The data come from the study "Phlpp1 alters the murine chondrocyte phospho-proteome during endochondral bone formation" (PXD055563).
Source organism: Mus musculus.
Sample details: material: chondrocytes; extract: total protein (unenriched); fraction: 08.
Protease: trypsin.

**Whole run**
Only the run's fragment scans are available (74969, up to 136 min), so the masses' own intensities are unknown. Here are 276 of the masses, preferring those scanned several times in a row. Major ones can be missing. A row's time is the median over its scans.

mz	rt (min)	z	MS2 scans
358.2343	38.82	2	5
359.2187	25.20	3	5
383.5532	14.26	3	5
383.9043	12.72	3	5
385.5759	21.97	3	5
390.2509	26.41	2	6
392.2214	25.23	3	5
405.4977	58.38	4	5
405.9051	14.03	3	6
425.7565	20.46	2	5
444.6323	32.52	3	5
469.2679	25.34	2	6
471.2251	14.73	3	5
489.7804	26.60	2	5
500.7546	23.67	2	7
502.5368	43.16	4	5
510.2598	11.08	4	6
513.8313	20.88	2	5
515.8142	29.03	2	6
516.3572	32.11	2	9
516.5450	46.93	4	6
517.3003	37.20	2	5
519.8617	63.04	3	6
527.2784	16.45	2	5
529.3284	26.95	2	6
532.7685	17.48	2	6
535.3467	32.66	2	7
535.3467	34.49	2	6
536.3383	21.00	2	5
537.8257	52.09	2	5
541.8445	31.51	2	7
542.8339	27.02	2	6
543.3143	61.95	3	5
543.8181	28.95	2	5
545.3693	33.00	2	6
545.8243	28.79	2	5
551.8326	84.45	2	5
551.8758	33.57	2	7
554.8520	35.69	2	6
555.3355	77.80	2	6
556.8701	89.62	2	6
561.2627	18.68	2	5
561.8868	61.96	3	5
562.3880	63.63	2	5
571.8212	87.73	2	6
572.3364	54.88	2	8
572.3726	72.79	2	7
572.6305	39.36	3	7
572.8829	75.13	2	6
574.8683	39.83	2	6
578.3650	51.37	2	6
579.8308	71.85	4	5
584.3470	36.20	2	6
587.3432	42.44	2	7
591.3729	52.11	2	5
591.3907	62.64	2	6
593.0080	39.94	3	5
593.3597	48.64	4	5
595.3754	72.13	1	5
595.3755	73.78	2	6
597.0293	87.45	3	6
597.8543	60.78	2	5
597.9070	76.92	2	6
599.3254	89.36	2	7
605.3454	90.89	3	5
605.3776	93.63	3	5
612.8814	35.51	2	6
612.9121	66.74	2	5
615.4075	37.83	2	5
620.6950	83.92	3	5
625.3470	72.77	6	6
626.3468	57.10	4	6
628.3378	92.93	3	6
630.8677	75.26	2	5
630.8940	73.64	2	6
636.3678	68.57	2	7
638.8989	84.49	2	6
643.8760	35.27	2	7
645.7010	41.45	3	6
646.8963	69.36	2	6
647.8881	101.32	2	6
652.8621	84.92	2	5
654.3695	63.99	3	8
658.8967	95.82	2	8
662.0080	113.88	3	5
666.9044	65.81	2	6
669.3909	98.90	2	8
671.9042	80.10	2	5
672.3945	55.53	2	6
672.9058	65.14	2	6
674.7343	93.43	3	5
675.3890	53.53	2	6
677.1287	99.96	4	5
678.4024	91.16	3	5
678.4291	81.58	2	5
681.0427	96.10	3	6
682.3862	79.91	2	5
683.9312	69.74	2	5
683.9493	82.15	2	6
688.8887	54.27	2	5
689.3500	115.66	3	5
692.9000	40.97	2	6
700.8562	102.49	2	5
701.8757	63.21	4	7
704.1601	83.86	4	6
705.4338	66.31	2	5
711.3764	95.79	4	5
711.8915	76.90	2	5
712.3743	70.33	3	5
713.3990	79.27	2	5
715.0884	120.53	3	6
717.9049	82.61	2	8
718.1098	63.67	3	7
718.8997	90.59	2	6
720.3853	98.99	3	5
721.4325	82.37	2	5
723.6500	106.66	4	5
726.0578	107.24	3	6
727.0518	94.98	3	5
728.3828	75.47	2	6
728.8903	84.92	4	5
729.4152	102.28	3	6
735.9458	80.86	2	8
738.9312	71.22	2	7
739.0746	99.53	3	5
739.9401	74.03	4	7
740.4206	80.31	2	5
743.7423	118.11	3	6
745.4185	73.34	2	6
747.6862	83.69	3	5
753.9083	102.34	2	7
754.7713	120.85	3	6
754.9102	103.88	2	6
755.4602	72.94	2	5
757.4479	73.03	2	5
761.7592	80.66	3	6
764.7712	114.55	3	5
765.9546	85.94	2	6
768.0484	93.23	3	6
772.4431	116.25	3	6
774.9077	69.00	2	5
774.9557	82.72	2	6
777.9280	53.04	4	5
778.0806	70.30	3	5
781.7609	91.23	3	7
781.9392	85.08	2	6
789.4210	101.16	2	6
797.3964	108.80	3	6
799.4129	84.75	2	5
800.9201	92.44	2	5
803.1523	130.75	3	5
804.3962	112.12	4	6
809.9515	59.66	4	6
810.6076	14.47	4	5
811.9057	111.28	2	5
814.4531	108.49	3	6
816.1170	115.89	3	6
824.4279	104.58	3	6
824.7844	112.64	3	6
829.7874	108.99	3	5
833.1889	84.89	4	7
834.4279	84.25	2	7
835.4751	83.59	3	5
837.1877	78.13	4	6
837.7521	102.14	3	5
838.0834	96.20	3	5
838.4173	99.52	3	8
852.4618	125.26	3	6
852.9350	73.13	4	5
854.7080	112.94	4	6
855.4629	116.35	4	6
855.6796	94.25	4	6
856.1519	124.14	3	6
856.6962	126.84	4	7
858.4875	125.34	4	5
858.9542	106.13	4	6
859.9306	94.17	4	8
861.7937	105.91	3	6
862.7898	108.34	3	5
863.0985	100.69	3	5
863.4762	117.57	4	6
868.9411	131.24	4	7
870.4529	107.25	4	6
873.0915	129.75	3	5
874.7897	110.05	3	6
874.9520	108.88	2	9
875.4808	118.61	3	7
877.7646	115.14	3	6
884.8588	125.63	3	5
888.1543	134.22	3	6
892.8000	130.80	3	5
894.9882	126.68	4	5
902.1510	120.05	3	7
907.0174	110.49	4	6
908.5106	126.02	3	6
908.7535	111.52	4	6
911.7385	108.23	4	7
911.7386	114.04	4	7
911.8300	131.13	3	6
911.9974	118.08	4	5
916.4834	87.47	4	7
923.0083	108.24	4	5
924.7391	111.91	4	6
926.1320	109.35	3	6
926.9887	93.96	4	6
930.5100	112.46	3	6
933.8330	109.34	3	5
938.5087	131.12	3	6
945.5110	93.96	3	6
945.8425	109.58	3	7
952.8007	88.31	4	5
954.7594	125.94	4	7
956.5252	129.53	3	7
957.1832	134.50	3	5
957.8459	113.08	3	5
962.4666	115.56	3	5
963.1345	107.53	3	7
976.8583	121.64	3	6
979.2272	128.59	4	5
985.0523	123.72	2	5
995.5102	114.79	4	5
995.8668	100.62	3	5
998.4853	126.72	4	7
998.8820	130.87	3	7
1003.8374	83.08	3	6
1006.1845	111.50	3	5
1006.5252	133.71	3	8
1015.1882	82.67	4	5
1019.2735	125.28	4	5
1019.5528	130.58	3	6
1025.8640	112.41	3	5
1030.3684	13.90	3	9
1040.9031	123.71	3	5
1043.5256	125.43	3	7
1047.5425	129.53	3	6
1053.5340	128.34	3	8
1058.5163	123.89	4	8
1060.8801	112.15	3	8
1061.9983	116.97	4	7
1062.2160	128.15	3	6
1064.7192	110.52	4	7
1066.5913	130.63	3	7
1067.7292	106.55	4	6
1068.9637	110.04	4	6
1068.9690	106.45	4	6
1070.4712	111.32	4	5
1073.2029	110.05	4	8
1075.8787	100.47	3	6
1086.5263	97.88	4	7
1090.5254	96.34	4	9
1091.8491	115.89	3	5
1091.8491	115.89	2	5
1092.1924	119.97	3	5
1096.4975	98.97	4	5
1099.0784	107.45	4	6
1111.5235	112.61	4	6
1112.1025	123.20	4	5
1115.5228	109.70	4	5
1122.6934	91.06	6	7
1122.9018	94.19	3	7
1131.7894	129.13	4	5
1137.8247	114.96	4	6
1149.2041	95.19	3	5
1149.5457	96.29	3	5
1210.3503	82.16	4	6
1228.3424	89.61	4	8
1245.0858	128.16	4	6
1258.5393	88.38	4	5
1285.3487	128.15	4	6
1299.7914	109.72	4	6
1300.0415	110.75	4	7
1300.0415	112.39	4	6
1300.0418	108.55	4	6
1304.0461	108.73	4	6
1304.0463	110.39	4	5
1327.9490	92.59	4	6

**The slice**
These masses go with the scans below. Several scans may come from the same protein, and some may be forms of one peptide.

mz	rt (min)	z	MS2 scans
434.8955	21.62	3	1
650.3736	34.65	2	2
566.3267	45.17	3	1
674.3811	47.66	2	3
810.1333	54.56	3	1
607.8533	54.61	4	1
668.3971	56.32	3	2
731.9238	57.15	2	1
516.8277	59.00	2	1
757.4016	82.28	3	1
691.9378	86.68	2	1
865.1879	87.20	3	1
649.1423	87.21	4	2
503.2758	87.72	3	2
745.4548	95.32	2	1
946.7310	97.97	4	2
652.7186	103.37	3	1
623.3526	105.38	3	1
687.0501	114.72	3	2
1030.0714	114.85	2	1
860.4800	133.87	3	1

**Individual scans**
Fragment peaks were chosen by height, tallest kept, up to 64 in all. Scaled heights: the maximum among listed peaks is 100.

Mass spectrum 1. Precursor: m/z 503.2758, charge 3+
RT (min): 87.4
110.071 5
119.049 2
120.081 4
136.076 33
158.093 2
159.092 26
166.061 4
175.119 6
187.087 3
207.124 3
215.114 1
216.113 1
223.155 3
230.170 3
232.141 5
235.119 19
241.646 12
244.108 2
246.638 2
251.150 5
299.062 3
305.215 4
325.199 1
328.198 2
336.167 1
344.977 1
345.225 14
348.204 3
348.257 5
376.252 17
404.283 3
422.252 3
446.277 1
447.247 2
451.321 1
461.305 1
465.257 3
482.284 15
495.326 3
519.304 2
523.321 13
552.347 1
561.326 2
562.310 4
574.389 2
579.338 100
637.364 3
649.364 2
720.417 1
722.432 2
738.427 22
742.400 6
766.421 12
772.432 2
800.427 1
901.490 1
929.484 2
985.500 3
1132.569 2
What it could be:
  (+304.21)-AFGWYPHLGR (99%)
Identified fragments: 110.071 imm H, 120.081 imm F, 136.076 imm Y, 158.093 y(1)-NH3, 159.092 imm W, 175.119 y(1), 207.124 int PH-CO, 215.114 y(2)-NH3, 216.113 int GW-CO, 223.155 int HL-CO, 232.141 y(2), 235.119 int PH, 241.646 y(4)^2, 244.108 int GW, 251.150 int HL, 305.215 intact tag, 328.198 y(3)-NH3, 345.225 y(3), 348.204 int PHL, 348.257 a(1), 376.252 b(1), 465.257 y(4)-NH3, 482.284 y(4), 495.326 a(2), 523.321 b(2), 552.347 a(3), 562.310 y(5)-NH3, 579.338 y(5), 738.427 a(4), 742.400 y(6), 766.421 b(4), 901.490 a(5), 929.484 b(5), 985.500 y(8), 1132.569 y(9)

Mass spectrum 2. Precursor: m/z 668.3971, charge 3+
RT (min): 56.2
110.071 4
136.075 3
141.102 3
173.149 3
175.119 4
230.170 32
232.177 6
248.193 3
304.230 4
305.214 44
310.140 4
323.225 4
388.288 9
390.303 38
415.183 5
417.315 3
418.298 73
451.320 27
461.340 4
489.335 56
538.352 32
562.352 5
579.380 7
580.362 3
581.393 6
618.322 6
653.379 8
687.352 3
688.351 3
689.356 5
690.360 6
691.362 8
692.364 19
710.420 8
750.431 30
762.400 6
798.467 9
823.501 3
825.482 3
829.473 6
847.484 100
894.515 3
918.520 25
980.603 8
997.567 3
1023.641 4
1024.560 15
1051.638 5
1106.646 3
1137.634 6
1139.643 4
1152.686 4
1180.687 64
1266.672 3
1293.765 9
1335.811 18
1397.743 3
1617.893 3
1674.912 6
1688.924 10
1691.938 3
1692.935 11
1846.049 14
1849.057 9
What it could be:
  (+304.21)-K(+304.21)ENAELMQK(+304.21) (99%)
Identified fragments: 305.214 intact tag, 451.320 y(1), 562.352 y(2)-NH3, 579.380 y(2), 710.420 y(3), 823.501 y(4), 980.603 b(3), 1023.641 a(4), 1051.638 b(4), 1137.634 y(7), 1152.686 a(5), 1180.687 b(5), 1266.672 y(8), 1293.765 b(6)
Likely also present: (+304.21)-IAPPDSK(+304.21), 2+, precursor 668.41. Ions: 489.335 b(2), 538.352 y(2), 653.379 y(3), 750.431 y(4), 798.467 b(5), 847.484 y(5), 918.520 y(6)

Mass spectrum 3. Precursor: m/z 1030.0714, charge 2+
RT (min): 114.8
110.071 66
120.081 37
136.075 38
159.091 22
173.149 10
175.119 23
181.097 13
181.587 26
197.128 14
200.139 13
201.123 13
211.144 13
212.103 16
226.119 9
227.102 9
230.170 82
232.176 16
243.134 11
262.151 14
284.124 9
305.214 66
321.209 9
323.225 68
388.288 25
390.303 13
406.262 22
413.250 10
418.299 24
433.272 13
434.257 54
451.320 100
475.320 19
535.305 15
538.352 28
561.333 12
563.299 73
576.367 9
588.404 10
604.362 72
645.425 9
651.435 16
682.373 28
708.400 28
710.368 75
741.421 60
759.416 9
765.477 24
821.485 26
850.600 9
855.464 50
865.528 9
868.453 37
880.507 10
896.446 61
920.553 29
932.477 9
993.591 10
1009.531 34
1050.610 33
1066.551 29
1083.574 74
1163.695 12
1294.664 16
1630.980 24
What it could be:
  (+304.21)-EEFWLGLDNLSK(+304.21) (99%)
Identified fragments: 120.081 imm F, 159.091 imm W, 305.214 intact tag, 406.262 a(1), 434.257 b(1), 451.320 y(1), 535.305 a(2), 538.352 y(2), 563.299 b(2), 651.435 y(3), 682.373 a(3), 710.368 b(3), 765.477 y(4), 868.453 a(4), 880.507 y(5), 896.446 b(4), 993.591 y(6), 1009.531 b(5), 1050.610 y(7), 1066.551 b(6), 1163.695 y(8), 1294.664 b(8)

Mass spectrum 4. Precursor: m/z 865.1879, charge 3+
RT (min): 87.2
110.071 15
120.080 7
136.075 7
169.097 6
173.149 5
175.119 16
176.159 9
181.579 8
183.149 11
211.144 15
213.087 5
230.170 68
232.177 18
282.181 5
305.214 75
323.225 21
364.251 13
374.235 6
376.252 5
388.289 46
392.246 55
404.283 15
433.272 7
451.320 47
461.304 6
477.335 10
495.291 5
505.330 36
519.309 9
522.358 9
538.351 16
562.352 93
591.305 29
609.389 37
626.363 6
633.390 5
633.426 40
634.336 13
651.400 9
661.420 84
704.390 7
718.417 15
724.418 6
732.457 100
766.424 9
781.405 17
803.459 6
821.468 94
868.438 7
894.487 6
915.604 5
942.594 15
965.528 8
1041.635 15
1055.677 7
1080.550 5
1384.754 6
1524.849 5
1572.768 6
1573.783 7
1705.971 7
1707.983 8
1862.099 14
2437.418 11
What it could be:
  (+304.21)-SLGVAPLLGNNK(+304.21)PDASK(+304.21) (99%)
Identified fragments: 169.097 int AP, 183.149 int PL-CO, 211.144 int PL, 213.087 int PD, 282.181 int APL, 305.214 intact tag, 364.251 a(1), 392.246 b(1), 451.320 y(1), 477.335 a(2), 495.291 int PLLGN, 505.330 b(2), 538.351 y(2), 562.352 b(3), 609.389 y(3), 633.426 a(4), 661.420 b(4), 718.417 int GNNK(+304.21), 724.418 y(4), 732.457 b(5), 803.459 y(5)-H2O, 821.468 y(5), 942.594 b(7), 1055.677 b(8), 1862.099 y(12)

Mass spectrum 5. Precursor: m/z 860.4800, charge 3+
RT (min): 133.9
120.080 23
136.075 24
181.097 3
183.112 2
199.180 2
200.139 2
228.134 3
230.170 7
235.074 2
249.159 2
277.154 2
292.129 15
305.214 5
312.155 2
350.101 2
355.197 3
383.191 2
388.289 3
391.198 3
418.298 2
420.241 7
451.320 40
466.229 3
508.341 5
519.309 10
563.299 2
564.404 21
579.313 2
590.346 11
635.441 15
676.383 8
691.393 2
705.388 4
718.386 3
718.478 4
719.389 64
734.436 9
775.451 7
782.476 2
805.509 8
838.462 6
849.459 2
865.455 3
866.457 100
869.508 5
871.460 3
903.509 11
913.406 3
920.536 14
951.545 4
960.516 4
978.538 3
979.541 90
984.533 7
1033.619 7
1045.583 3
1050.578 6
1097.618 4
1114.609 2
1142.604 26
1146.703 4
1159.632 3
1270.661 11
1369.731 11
What it could be:
  (+304.21)-DVAEFLYQVLIDSM(+15.99)ALK(+304.21) (99%)
Identified fragments: 120.080 imm F, 136.075 imm Y, 200.139 int QV-CO, 228.134 int QV, 235.074 int SM(+15.99), 249.159 int LY-CO, 277.154 int LY, 292.129 int YQ, 305.214 intact tag, 350.101 int DSM(+15.99), 391.198 int YQV, 420.241 b(1), 451.320 y(1), 519.309 b(2), 564.404 y(2), 590.346 b(3), 635.441 y(3), 691.393 a(4), 718.478 y(4)-CH4SO, 719.389 b(4), 782.476 y(4), 805.509 y(5)-CH4SO, 838.462 a(5), 866.457 b(5), 869.508 y(5), 920.536 y(6)-CH4SO, 951.545 a(6), 979.541 b(6), 984.533 y(6), 1033.619 y(7)-CH4SO, 1097.618 y(7), 1114.609 a(7), 1142.604 b(7), 1146.703 y(8)-CH4SO, 1270.661 b(8), 1369.731 b(9)

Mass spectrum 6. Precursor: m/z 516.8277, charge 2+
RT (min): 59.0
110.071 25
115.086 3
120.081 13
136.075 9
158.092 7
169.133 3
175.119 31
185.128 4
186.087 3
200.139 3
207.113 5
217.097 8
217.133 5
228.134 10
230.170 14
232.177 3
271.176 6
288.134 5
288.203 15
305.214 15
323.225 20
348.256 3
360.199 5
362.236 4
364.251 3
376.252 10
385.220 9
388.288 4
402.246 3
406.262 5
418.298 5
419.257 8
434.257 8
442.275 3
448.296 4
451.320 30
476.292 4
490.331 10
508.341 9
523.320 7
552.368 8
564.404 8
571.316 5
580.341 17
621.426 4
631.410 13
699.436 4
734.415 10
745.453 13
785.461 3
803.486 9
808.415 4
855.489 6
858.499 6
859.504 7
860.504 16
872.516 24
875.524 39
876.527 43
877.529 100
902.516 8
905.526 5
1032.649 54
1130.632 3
What it could be:
  (+304.21)-GGVINLR (95%)
Identified fragments: 158.092 y(1)-NH3, 175.119 y(1), 271.176 y(2)-NH3, 288.203 y(2), 305.214 intact tag, 362.236 b(1), 385.220 y(3)-NH3, 402.246 y(3), 419.257 b(2), 490.331 a(3), 631.410 b(4), 745.453 b(5), 1032.649 precursor

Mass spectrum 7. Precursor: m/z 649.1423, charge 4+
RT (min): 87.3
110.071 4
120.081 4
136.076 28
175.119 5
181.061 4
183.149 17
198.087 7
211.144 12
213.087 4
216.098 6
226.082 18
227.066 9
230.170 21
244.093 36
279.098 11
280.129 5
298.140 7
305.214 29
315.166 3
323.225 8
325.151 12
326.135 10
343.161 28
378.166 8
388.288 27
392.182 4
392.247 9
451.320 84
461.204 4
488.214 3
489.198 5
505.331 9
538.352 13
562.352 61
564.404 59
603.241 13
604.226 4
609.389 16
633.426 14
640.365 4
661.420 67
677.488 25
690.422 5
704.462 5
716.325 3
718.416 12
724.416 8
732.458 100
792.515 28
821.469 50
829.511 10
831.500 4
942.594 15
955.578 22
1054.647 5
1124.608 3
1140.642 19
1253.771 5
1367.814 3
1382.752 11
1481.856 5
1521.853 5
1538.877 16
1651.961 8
The same neutral mass as scan 4, in a different charge state and at about the same time. Shared peaks include that scan's b(4), b(5), b(7), y(1), y(2), y(3), y(4) and y(5).
What it could be:
  (+304.21)-SLGVAPLLGNNK(+304.21)PDASK(+304.21) (99%)
Identified fragments: 183.149 int PL-CO, 211.144 int PL, 213.087 int PD, 305.214 intact tag, 392.247 b(1), 451.320 y(1), 505.331 b(2), 538.352 y(2), 562.352 b(3), 609.389 y(3), 633.426 a(4), 661.420 b(4), 704.462 a(5), 718.416 int GNNK(+304.21), 724.416 y(4), 732.458 b(5), 821.469 y(5), 829.511 b(6), 942.594 b(7), 1253.771 y(6), 1367.814 y(7), 1481.856 y(8), 1521.853 y(9)-NH3, 1538.877 y(9), 1651.961 y(10)

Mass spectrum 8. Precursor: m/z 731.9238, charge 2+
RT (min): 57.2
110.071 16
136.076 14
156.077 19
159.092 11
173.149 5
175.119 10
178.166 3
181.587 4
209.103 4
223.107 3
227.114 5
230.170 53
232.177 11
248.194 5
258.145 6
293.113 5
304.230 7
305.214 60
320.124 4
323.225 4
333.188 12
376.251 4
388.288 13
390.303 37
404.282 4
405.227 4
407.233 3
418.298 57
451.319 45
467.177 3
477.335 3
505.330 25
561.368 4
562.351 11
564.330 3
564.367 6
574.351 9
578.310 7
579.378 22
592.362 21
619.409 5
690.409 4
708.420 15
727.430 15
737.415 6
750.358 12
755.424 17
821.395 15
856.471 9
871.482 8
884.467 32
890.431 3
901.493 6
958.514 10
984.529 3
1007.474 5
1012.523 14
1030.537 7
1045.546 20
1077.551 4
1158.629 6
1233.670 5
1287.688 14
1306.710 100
What it could be:
  (+304.21)-LSSYEQK(+304.21) (99%)
Identified fragments: 136.076 imm Y, 293.113 int YE, 305.214 intact tag, 390.303 a(1), 418.298 b(1), 451.319 y(1), 467.177 int SSYE, 477.335 a(2), 505.330 b(2), 561.368 y(2)-H2O, 562.351 y(2)-NH3, 564.367 a(3), 574.351 b(3)-H2O, 579.378 y(2), 592.362 b(3), 690.409 y(3)-H2O, 708.420 y(3), 727.430 a(4), 737.415 b(4)-H2O, 755.424 b(4), 856.471 a(5), 871.482 y(4), 884.467 b(5), 958.514 y(5), 984.529 a(6), 1012.523 b(6), 1045.546 y(6)

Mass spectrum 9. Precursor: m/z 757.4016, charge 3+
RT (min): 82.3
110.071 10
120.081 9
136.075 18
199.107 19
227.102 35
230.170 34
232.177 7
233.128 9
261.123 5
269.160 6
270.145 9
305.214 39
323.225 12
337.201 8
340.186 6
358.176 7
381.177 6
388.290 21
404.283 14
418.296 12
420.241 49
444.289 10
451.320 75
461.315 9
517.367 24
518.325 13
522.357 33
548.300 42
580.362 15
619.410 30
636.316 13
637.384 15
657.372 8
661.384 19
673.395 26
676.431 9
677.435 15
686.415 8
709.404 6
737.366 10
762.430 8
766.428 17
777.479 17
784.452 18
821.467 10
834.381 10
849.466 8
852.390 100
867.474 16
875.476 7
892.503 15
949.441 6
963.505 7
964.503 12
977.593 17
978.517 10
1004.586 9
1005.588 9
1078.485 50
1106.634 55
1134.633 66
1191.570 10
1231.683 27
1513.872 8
What it could be:
  (+304.21)-DSETDPELVITGEEK(+304.21) (99%)
Identified fragments: 305.214 intact tag, 340.186 int PEL, 420.241 b(1), 451.320 y(1), 580.362 y(2), 636.316 b(3), 661.384 y(9)^2, 709.404 y(3), 737.366 b(4), 766.428 y(4), 834.381 b(5)-H2O, 849.466 y(5)-H2O, 852.390 b(5), 867.474 y(5), 949.441 b(6), 1078.485 b(7), 1191.570 b(8)

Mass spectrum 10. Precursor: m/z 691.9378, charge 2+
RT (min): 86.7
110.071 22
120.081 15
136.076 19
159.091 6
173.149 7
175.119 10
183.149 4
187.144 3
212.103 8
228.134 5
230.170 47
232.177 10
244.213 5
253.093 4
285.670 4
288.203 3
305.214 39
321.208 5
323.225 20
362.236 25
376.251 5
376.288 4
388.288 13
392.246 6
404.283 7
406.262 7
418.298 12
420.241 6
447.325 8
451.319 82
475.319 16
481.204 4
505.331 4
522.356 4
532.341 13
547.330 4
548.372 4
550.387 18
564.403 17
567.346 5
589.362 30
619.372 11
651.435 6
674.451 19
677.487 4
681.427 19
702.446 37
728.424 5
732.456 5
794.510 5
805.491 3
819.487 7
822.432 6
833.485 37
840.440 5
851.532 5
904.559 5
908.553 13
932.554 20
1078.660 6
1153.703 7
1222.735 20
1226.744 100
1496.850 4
What it could be:
  (+304.21)-GLGGIMVK(+304.21) (99%)
Identified fragments: 228.134 int LGG, 305.214 intact tag, 362.236 b(1), 447.325 a(2), 451.319 y(1), 475.319 b(2), 532.341 b(3), 550.387 y(2), 589.362 b(4), 674.451 a(5), 681.427 y(3), 702.446 b(5), 794.510 y(4), 805.491 a(6), 833.485 b(6), 851.532 y(5), 904.559 a(7), 908.553 y(6), 932.554 b(7)
Likely also present: (+304.21)-SLNLSLK(+304.21), 2+, precursor 691.95. Ions: 505.331 b(2), 564.403 y(2), 619.372 b(3), 651.435 y(3), 732.456 b(4), 819.487 b(5)

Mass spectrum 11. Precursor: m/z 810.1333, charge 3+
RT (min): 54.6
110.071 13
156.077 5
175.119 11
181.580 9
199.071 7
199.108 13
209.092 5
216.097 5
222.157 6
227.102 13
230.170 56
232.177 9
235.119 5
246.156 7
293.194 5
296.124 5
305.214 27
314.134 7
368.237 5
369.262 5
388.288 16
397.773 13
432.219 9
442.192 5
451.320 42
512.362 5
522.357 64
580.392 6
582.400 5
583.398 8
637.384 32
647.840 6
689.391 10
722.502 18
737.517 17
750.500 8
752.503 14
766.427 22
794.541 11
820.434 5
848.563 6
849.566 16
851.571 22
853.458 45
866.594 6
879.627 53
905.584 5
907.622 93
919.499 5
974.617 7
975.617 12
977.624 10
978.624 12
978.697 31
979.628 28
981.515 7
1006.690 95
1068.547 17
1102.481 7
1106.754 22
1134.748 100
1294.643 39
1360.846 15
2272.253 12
What it could be:
  (+304.21)-K(+304.21)GLVQPESQSEDAK(+304.21) (99%)
Identified fragments: 199.108 int PE-CO, 209.092 int PE-H2O, 216.097 int SQ, 227.102 int PE, 296.124 int PES-H2O, 305.214 intact tag, 314.134 int PES, 369.262 b(1)^2, 397.773 b(2)^2, 442.192 int QPES, 451.320 y(1), 522.357 y(2), 637.384 y(3), 737.517 b(1), 766.427 y(4), 794.541 b(2), 853.458 y(5), 879.627 a(3), 907.622 b(3), 978.697 a(4), 981.515 y(6), 1006.690 b(4), 1068.547 y(7), 1106.754 a(5), 1134.748 b(5), 1294.643 y(9), 1360.846 b(7)

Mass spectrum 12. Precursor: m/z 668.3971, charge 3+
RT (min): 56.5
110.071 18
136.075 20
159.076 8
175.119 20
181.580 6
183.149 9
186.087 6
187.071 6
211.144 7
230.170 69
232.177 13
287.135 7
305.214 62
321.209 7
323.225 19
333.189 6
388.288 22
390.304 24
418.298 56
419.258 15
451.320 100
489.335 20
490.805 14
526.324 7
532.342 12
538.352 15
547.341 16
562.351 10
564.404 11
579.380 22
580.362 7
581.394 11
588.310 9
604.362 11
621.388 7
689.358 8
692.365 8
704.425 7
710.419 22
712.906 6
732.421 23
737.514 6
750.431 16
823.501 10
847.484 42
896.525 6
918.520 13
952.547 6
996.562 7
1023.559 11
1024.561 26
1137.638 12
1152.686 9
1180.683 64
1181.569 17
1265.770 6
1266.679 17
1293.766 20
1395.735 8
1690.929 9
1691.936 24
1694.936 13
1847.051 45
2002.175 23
The same precursor as scan 2 and at about the same time. Recurring here: scan 2's b(5), b(6), y(1), y(2), y(3), y(4) and y(8).
What it could be:
  (+304.21)-K(+304.21)ENAELMQK(+304.21) (99%)
Identified fragments: 305.214 intact tag, 451.320 y(1), 490.805 b(3)^2, 526.324 b(4)^2, 562.351 y(2)-NH3, 579.380 y(2), 710.419 y(3), 712.906 b(7)^2, 737.514 b(1), 823.501 y(4), 952.547 y(5), 1152.686 a(5), 1180.683 b(5), 1265.770 a(6), 1266.679 y(8), 1293.766 b(6)

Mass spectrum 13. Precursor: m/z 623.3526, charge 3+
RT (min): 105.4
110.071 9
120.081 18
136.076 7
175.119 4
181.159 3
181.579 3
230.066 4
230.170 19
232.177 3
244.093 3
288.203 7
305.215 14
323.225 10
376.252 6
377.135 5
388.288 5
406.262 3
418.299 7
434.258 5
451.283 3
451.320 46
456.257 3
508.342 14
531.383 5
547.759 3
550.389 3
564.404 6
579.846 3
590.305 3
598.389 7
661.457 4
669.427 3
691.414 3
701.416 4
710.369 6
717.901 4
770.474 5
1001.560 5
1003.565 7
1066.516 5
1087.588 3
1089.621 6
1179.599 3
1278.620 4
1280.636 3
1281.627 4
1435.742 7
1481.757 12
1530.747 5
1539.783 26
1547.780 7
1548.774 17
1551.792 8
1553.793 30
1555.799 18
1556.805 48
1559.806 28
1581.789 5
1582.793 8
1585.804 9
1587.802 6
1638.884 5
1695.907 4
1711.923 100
What it could be: unidentified

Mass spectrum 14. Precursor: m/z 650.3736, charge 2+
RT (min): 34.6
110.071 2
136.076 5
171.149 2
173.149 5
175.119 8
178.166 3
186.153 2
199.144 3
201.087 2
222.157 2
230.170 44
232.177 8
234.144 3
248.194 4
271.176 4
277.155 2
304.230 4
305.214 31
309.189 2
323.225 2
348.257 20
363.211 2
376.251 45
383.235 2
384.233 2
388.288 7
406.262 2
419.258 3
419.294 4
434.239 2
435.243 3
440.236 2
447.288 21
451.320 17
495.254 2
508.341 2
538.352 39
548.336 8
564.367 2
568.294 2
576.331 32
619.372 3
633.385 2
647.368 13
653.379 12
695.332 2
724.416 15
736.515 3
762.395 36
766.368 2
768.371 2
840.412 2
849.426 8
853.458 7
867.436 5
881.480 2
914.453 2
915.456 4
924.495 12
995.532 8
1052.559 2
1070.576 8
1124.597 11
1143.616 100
What it could be:
  (+304.21)-AAEADSK(+304.21) (99%)
Identified fragments: 201.087 int AE, 305.214 intact tag, 348.257 a(1), 376.251 b(1), 419.294 a(2), 447.288 b(2), 451.320 y(1), 538.352 y(2), 548.336 a(3), 576.331 b(3), 619.372 a(4), 647.368 b(4), 653.379 y(3), 724.416 y(4), 762.395 b(5), 849.426 b(6), 853.458 y(5), 924.495 y(6)

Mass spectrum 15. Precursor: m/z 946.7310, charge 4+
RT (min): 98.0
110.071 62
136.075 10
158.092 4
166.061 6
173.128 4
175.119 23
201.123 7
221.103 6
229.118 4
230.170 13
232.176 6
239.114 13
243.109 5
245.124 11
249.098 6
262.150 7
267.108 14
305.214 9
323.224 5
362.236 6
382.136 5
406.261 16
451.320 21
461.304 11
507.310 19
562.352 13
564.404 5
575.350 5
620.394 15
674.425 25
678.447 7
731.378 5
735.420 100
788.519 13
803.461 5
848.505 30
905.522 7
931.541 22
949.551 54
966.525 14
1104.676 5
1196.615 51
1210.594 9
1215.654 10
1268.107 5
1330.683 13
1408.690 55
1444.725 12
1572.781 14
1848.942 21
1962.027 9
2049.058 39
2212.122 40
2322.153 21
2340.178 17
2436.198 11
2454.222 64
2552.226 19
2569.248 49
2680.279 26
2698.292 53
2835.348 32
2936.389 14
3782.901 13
What it could be:
  (+304.21)-TTIDLTHEDNQYSIGNLRPDTEYEVSLISR (99%)
Identified fragments: 110.071 imm H, 136.075 imm Y, 158.092 y(1)-NH3, 173.128 int SI-CO, 175.119 y(1), 201.123 int SI, 221.103 int TH-H2O, 229.118 int ID, 239.114 int TH, 243.109 int NQ, 245.124 y(2)-NH3, 249.098 int HE-H2O, 262.150 y(2), 267.108 int HE, 305.214 intact tag, 382.136 int HED, 406.261 b(1), 507.310 b(2), 575.350 y(5), 620.394 b(3), 674.425 y(6), 735.420 b(4), 803.461 y(7), 848.505 b(5), 931.541 b(6)-H2O, 949.551 b(6), 966.525 y(8), 1196.615 y(10), 1215.654 b(8), 1330.683 b(9), 1408.690 y(12), 1444.725 b(10), 1572.781 b(11), 1848.942 y(16), 1962.027 y(17), 2049.058 y(18), 2212.122 y(19), 2322.153 y(20)-H2O, 2340.178 y(20), 2436.198 y(21)-H2O, 2454.222 y(21), 2552.226 y(22)-NH3, 2569.248 y(22), 2680.279 y(23)-H2O, 2698.292 y(23), 2835.348 y(24), 2936.389 y(25)

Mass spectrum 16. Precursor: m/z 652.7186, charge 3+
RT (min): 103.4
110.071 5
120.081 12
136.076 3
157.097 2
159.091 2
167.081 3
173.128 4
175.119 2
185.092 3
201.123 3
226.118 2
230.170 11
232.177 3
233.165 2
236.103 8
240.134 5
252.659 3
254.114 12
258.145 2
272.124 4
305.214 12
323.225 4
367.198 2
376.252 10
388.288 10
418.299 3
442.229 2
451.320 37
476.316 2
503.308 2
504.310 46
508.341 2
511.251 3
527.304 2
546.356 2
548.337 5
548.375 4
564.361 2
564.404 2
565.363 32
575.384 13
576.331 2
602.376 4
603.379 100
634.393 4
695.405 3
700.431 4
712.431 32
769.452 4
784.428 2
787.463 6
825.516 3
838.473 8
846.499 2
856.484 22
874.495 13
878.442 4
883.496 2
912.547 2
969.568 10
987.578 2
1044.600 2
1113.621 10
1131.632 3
What it could be:
  (+304.21)-AQVPSSLGSLFNK(+304.21) (99%)
Identified fragments: 120.081 imm F, 157.097 int PS-CO, 167.081 int PS-H2O, 173.128 int SL-CO, 185.092 int PS, 201.123 int SL, 240.134 int SLG-H2O, 254.114 int PSS-H2O, 258.145 int SLG, 272.124 int PSS, 305.214 intact tag, 376.252 b(1), 442.229 int PSSLG, 451.320 y(1), 476.316 a(2), 504.310 b(2), 548.337 y(2)-NH3, 565.363 y(2), 575.384 a(3), 603.379 b(3), 695.405 y(3)-NH3, 700.431 b(4), 712.431 y(3), 769.452 b(5)-H2O, 787.463 b(5), 825.516 y(4), 846.499 a(6), 856.484 b(6)-H2O, 874.495 b(6), 912.547 y(5), 969.568 y(6), 987.578 b(7), 1044.600 b(8), 1113.621 b(9)-H2O, 1131.632 b(9)

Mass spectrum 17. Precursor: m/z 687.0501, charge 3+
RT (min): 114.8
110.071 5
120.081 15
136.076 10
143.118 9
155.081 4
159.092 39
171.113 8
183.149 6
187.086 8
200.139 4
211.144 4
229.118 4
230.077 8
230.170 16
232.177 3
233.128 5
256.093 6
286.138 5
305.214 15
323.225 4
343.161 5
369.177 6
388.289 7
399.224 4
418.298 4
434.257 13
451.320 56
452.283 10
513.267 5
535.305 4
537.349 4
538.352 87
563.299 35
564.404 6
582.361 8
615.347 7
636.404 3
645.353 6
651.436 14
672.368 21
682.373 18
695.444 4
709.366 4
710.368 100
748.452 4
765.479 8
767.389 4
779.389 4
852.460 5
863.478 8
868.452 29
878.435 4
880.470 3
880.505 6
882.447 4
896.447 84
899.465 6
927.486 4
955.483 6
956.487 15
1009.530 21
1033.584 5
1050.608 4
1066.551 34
The same neutral mass as scan 3, at another charge and at about the same time. Shared peaks include that scan's b(5), b(6), y(1), y(2), y(3), y(4), y(5) and y(7).
What it could be:
  (+304.21)-EEFWLGLDNLSK(+304.21) (99%)
Identified fragments: 120.081 imm F, 143.118 int LG-CO, 159.092 imm W, 171.113 int LG, 229.118 int LD, 230.077 int DN, 286.138 int GLD, 305.214 intact tag, 343.161 int LDN, 399.224 int LGLD, 434.257 b(1), 451.320 y(1), 535.305 a(2), 538.352 y(2), 563.299 b(2), 651.436 y(3), 682.373 a(3), 710.368 b(3), 748.452 y(4)-NH3, 765.479 y(4), 863.478 y(5)-NH3, 868.452 a(4), 878.435 b(4)-H2O, 880.505 y(5), 896.447 b(4), 1009.530 b(5), 1033.584 y(7)-NH3, 1050.608 y(7), 1066.551 b(6)

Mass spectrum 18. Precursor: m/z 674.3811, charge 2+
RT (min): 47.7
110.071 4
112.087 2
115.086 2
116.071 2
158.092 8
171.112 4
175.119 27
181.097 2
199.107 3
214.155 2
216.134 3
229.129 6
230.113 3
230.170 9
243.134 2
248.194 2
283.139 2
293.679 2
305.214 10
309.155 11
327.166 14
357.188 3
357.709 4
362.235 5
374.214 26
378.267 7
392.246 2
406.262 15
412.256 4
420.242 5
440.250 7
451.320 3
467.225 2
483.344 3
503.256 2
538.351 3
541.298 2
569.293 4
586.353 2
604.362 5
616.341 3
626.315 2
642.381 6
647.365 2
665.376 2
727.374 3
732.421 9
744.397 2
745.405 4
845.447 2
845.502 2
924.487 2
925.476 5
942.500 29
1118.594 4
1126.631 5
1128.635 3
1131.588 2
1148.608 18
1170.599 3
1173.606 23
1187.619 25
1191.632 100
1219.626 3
What it could be:
  (+304.21)-TPTQLEGAAR (99%)
Identified fragments: 112.087 imm R-NH3, 158.092 y(1)-NH3, 175.119 y(1), 229.129 y(2)-NH3, 305.214 intact tag, 309.155 int PTQ-H2O, 327.166 int PTQ, 357.188 y(4)-NH3, 374.214 y(4), 378.267 a(1), 406.262 b(1), 440.250 int PTQL, 503.256 y(5), 569.293 int PTQLE, 586.353 b(3)-H2O, 604.362 b(3), 616.341 y(6), 626.315 int PTQLEG, 665.376 precursor-H2O^2, 727.374 y(7)-NH3, 732.421 b(4), 744.397 y(7), 845.447 y(8), 845.502 b(5), 924.487 y(9)-H2O, 925.476 y(9)-NH3, 942.500 y(9)

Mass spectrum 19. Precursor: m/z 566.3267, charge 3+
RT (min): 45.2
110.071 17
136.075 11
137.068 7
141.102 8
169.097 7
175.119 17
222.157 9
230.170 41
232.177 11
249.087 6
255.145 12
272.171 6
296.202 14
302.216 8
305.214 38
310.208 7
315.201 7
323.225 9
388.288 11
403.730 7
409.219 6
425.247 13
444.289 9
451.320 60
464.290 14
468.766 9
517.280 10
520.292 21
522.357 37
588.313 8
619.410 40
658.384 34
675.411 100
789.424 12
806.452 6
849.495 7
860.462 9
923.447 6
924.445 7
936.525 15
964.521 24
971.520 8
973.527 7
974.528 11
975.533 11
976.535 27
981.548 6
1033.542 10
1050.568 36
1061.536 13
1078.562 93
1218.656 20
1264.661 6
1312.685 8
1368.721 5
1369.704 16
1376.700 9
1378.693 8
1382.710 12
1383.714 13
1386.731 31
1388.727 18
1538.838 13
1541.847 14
What it could be:
  (+304.21)-RVDMASNPAK(+304.21) (99%)
Identified fragments: 141.102 int PA-CO, 169.097 int PA, 305.214 intact tag, 310.208 y(3)^2, 403.730 b(4)^2, 451.320 y(1), 522.357 y(2), 588.313 b(8)^2, 619.410 y(3), 658.384 b(3)-NH3, 675.411 b(3), 789.424 b(4)-NH3, 806.452 b(4), 860.462 b(5)-NH3, 936.525 a(6), 964.521 b(6), 1050.568 a(7), 1061.536 b(7)-NH3, 1078.562 b(7), 1218.656 y(9)-H2O

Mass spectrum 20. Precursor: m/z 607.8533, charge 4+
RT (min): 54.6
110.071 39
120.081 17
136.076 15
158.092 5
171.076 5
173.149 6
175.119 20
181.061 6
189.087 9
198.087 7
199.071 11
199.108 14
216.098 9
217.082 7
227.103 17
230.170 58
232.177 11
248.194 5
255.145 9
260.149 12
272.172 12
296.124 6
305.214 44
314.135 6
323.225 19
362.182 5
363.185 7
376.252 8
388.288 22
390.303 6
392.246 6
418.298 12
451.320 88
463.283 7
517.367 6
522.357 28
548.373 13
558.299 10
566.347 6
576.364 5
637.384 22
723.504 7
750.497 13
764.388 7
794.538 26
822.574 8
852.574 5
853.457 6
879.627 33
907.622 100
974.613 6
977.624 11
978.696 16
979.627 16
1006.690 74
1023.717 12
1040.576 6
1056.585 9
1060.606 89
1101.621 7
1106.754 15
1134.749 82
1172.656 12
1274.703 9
The same neutral mass as scan 11, at another charge and at about the same time. Recurring here: scan 11's b(2), b(3), b(4), b(5), y(1), y(2), y(3) and y(5).
What it could be:
  (+304.21)-K(+304.21)GLVQPESQSEDAK(+304.21) (99%)
Identified fragments: 296.124 int PES-H2O, 305.214 intact tag, 314.135 int PES, 451.320 y(1), 522.357 y(2), 637.384 y(3), 794.538 b(2), 853.457 y(5), 879.627 a(3), 907.622 b(3), 978.696 a(4), 1006.690 b(4), 1106.754 a(5), 1134.749 b(5)

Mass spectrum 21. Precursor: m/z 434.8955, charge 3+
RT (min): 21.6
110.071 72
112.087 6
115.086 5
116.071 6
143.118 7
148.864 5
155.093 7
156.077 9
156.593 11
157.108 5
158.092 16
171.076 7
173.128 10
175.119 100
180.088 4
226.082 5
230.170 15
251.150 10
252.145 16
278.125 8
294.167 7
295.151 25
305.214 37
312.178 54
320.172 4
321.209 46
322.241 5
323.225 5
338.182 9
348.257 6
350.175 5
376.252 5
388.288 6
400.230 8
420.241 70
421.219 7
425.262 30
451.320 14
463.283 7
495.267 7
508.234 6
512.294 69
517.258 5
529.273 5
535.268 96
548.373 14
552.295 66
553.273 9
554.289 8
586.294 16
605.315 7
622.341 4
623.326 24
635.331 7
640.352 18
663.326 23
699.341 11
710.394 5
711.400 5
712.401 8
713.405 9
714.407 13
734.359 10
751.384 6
What it could be:
  (+304.21)-DDQQSLHR (99%)
Identified fragments: 110.071 imm H, 112.087 imm R-NH3, 156.593 y(2)^2, 157.108 y(1)-H2O, 158.092 y(1)-NH3, 175.119 y(1), 251.150 int LH, 294.167 y(2)-H2O, 295.151 y(2)-NH3, 305.214 intact tag, 312.178 y(2), 320.172 int SLH-H2O, 338.182 int SLH, 420.241 b(1), 425.262 y(3), 495.267 y(4)-NH3, 512.294 y(4), 517.258 b(2)-H2O, 535.268 b(2), 622.341 y(5)-H2O, 623.326 y(5)-NH3, 635.331 a(3), 640.352 y(5), 663.326 b(3), 751.384 y(6)-NH3

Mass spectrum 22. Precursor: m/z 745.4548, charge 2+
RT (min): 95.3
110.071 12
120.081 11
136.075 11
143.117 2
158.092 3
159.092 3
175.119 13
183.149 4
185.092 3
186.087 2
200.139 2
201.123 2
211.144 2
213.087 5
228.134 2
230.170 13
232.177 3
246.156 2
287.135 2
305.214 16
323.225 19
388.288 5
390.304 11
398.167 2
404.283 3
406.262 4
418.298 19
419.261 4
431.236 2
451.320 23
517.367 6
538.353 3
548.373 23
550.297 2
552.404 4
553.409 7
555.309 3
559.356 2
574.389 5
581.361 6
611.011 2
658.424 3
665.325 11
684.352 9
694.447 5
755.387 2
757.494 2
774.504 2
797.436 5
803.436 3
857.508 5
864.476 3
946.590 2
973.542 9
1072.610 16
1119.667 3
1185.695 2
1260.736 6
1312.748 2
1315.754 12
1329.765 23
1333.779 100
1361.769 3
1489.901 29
What it could be:
  (+304.21)-IVGLSTALANAR (99%)
Identified fragments: 158.092 y(1)-NH3, 175.119 y(1), 246.156 y(2), 305.214 intact tag, 390.304 a(1), 418.298 b(1), 431.236 y(4), 517.367 b(2), 574.389 b(3), 774.504 b(5), 803.436 y(8), 946.590 b(7), 973.542 y(10), 1072.610 y(11), 1489.901 precursor

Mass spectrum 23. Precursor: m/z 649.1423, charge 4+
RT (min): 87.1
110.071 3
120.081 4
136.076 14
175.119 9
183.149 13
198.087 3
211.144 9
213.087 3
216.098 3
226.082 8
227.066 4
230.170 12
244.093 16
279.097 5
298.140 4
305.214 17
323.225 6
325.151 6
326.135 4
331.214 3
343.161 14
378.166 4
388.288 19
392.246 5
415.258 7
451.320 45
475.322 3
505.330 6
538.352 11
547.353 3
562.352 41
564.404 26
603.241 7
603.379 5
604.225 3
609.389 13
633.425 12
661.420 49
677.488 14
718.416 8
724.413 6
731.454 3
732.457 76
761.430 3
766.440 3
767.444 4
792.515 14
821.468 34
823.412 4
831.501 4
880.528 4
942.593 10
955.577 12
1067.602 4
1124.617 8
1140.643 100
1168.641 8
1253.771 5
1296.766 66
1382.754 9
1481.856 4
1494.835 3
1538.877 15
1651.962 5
The same precursor as scan 7 and at about the same time. Recurring here: that scan's y(2), y(3), y(4), y(5), y(6), y(8), y(9) and y(10).
What it could be:
  (+304.21)-SLGVAPLLGNNK(+304.21)PDASK(+304.21) (99%)
Identified fragments: 305.214 intact tag, 392.246 b(1), 451.320 y(1), 505.330 b(2), 538.352 y(2), 562.352 b(3), 609.389 y(3), 633.425 a(4), 661.420 b(4), 718.416 int GNNK(+304.21), 724.413 y(4), 732.457 b(5), 761.430 y(9)-NH3^2, 821.468 y(5), 942.593 b(7), 1253.771 y(6), 1481.856 y(8), 1538.877 y(9), 1651.962 y(10)

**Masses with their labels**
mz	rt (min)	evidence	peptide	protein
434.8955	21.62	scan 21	(+304.21)-DDQQSLHR	Mia3
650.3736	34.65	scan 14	(+304.21)-AAEADSK(+304.21)	Mta2
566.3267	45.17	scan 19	(+304.21)-RVDMASNPAK(+304.21)	Tnc
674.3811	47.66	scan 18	(+304.21)-TPTQLEGAAR	Mta2
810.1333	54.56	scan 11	(+304.21)-K(+304.21)GLVQPESQSEDAK(+304.21)	Mia3
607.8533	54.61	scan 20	(+304.21)-K(+304.21)GLVQPESQSEDAK(+304.21)	Mia3
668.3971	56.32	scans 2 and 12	(+304.21)-K(+304.21)ENAELMQK(+304.21)	Mia3
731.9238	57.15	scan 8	(+304.21)-LSSYEQK(+304.21)	Mia3
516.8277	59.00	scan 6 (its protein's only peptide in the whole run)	(+304.21)-GGVINLR	Trmt6 (rests on one peptide)
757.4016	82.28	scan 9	(+304.21)-DSETDPELVITGEEK(+304.21)	Mia3
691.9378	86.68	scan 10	(+304.21)-GLGGIMVK(+304.21)	Mta2
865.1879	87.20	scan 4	(+304.21)-SLGVAPLLGNNK(+304.21)PDASK(+304.21)	Mia3
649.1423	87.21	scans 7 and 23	(+304.21)-SLGVAPLLGNNK(+304.21)PDASK(+304.21)	Mia3
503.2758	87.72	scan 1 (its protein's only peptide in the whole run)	(+304.21)-AFGWYPHLGR	Mfge8 (rests on one peptide)
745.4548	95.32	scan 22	(+304.21)-IVGLSTALANAR	Ascc3
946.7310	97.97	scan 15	(+304.21)-TTIDLTHEDNQYSIGNLRPDTEYEVSLISR	Tnc
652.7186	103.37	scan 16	(+304.21)-AQVPSSLGSLFNK(+304.21)	Armcx3
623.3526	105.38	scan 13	not assigned	-
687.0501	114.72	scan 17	(+304.21)-EEFWLGLDNLSK(+304.21)	Tnc
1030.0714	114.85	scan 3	(+304.21)-EEFWLGLDNLSK(+304.21)	Tnc
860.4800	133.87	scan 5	(+304.21)-DVAEFLYQVLIDSM(+15.99)ALK(+304.21)	Srprb

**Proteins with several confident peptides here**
- Scans 2, 4, 7, 8, 9, 11, 12, 20, 21 and 23: 6 peptides of Transport and Golgi organization protein 1 homolog (Mia3, Q8BI84). These scans cover residues 440-454, 461-474, 559-575, 912-919 and 1252-1267 of its 1930 residues.
- Scans 3, 15, 17 and 19: 3 peptides of Tenascin (Tnc, Q80YX1). These scans cover residues 847-886 and 1961-1972 of its 2110 residues.
- Scans 10, 14 and 18: 3 peptides of Metastasis-associated protein MTA2 (Mta2, Q9R190). These scans cover residues 324-330, 406-415 and 552-559 of its 668 residues.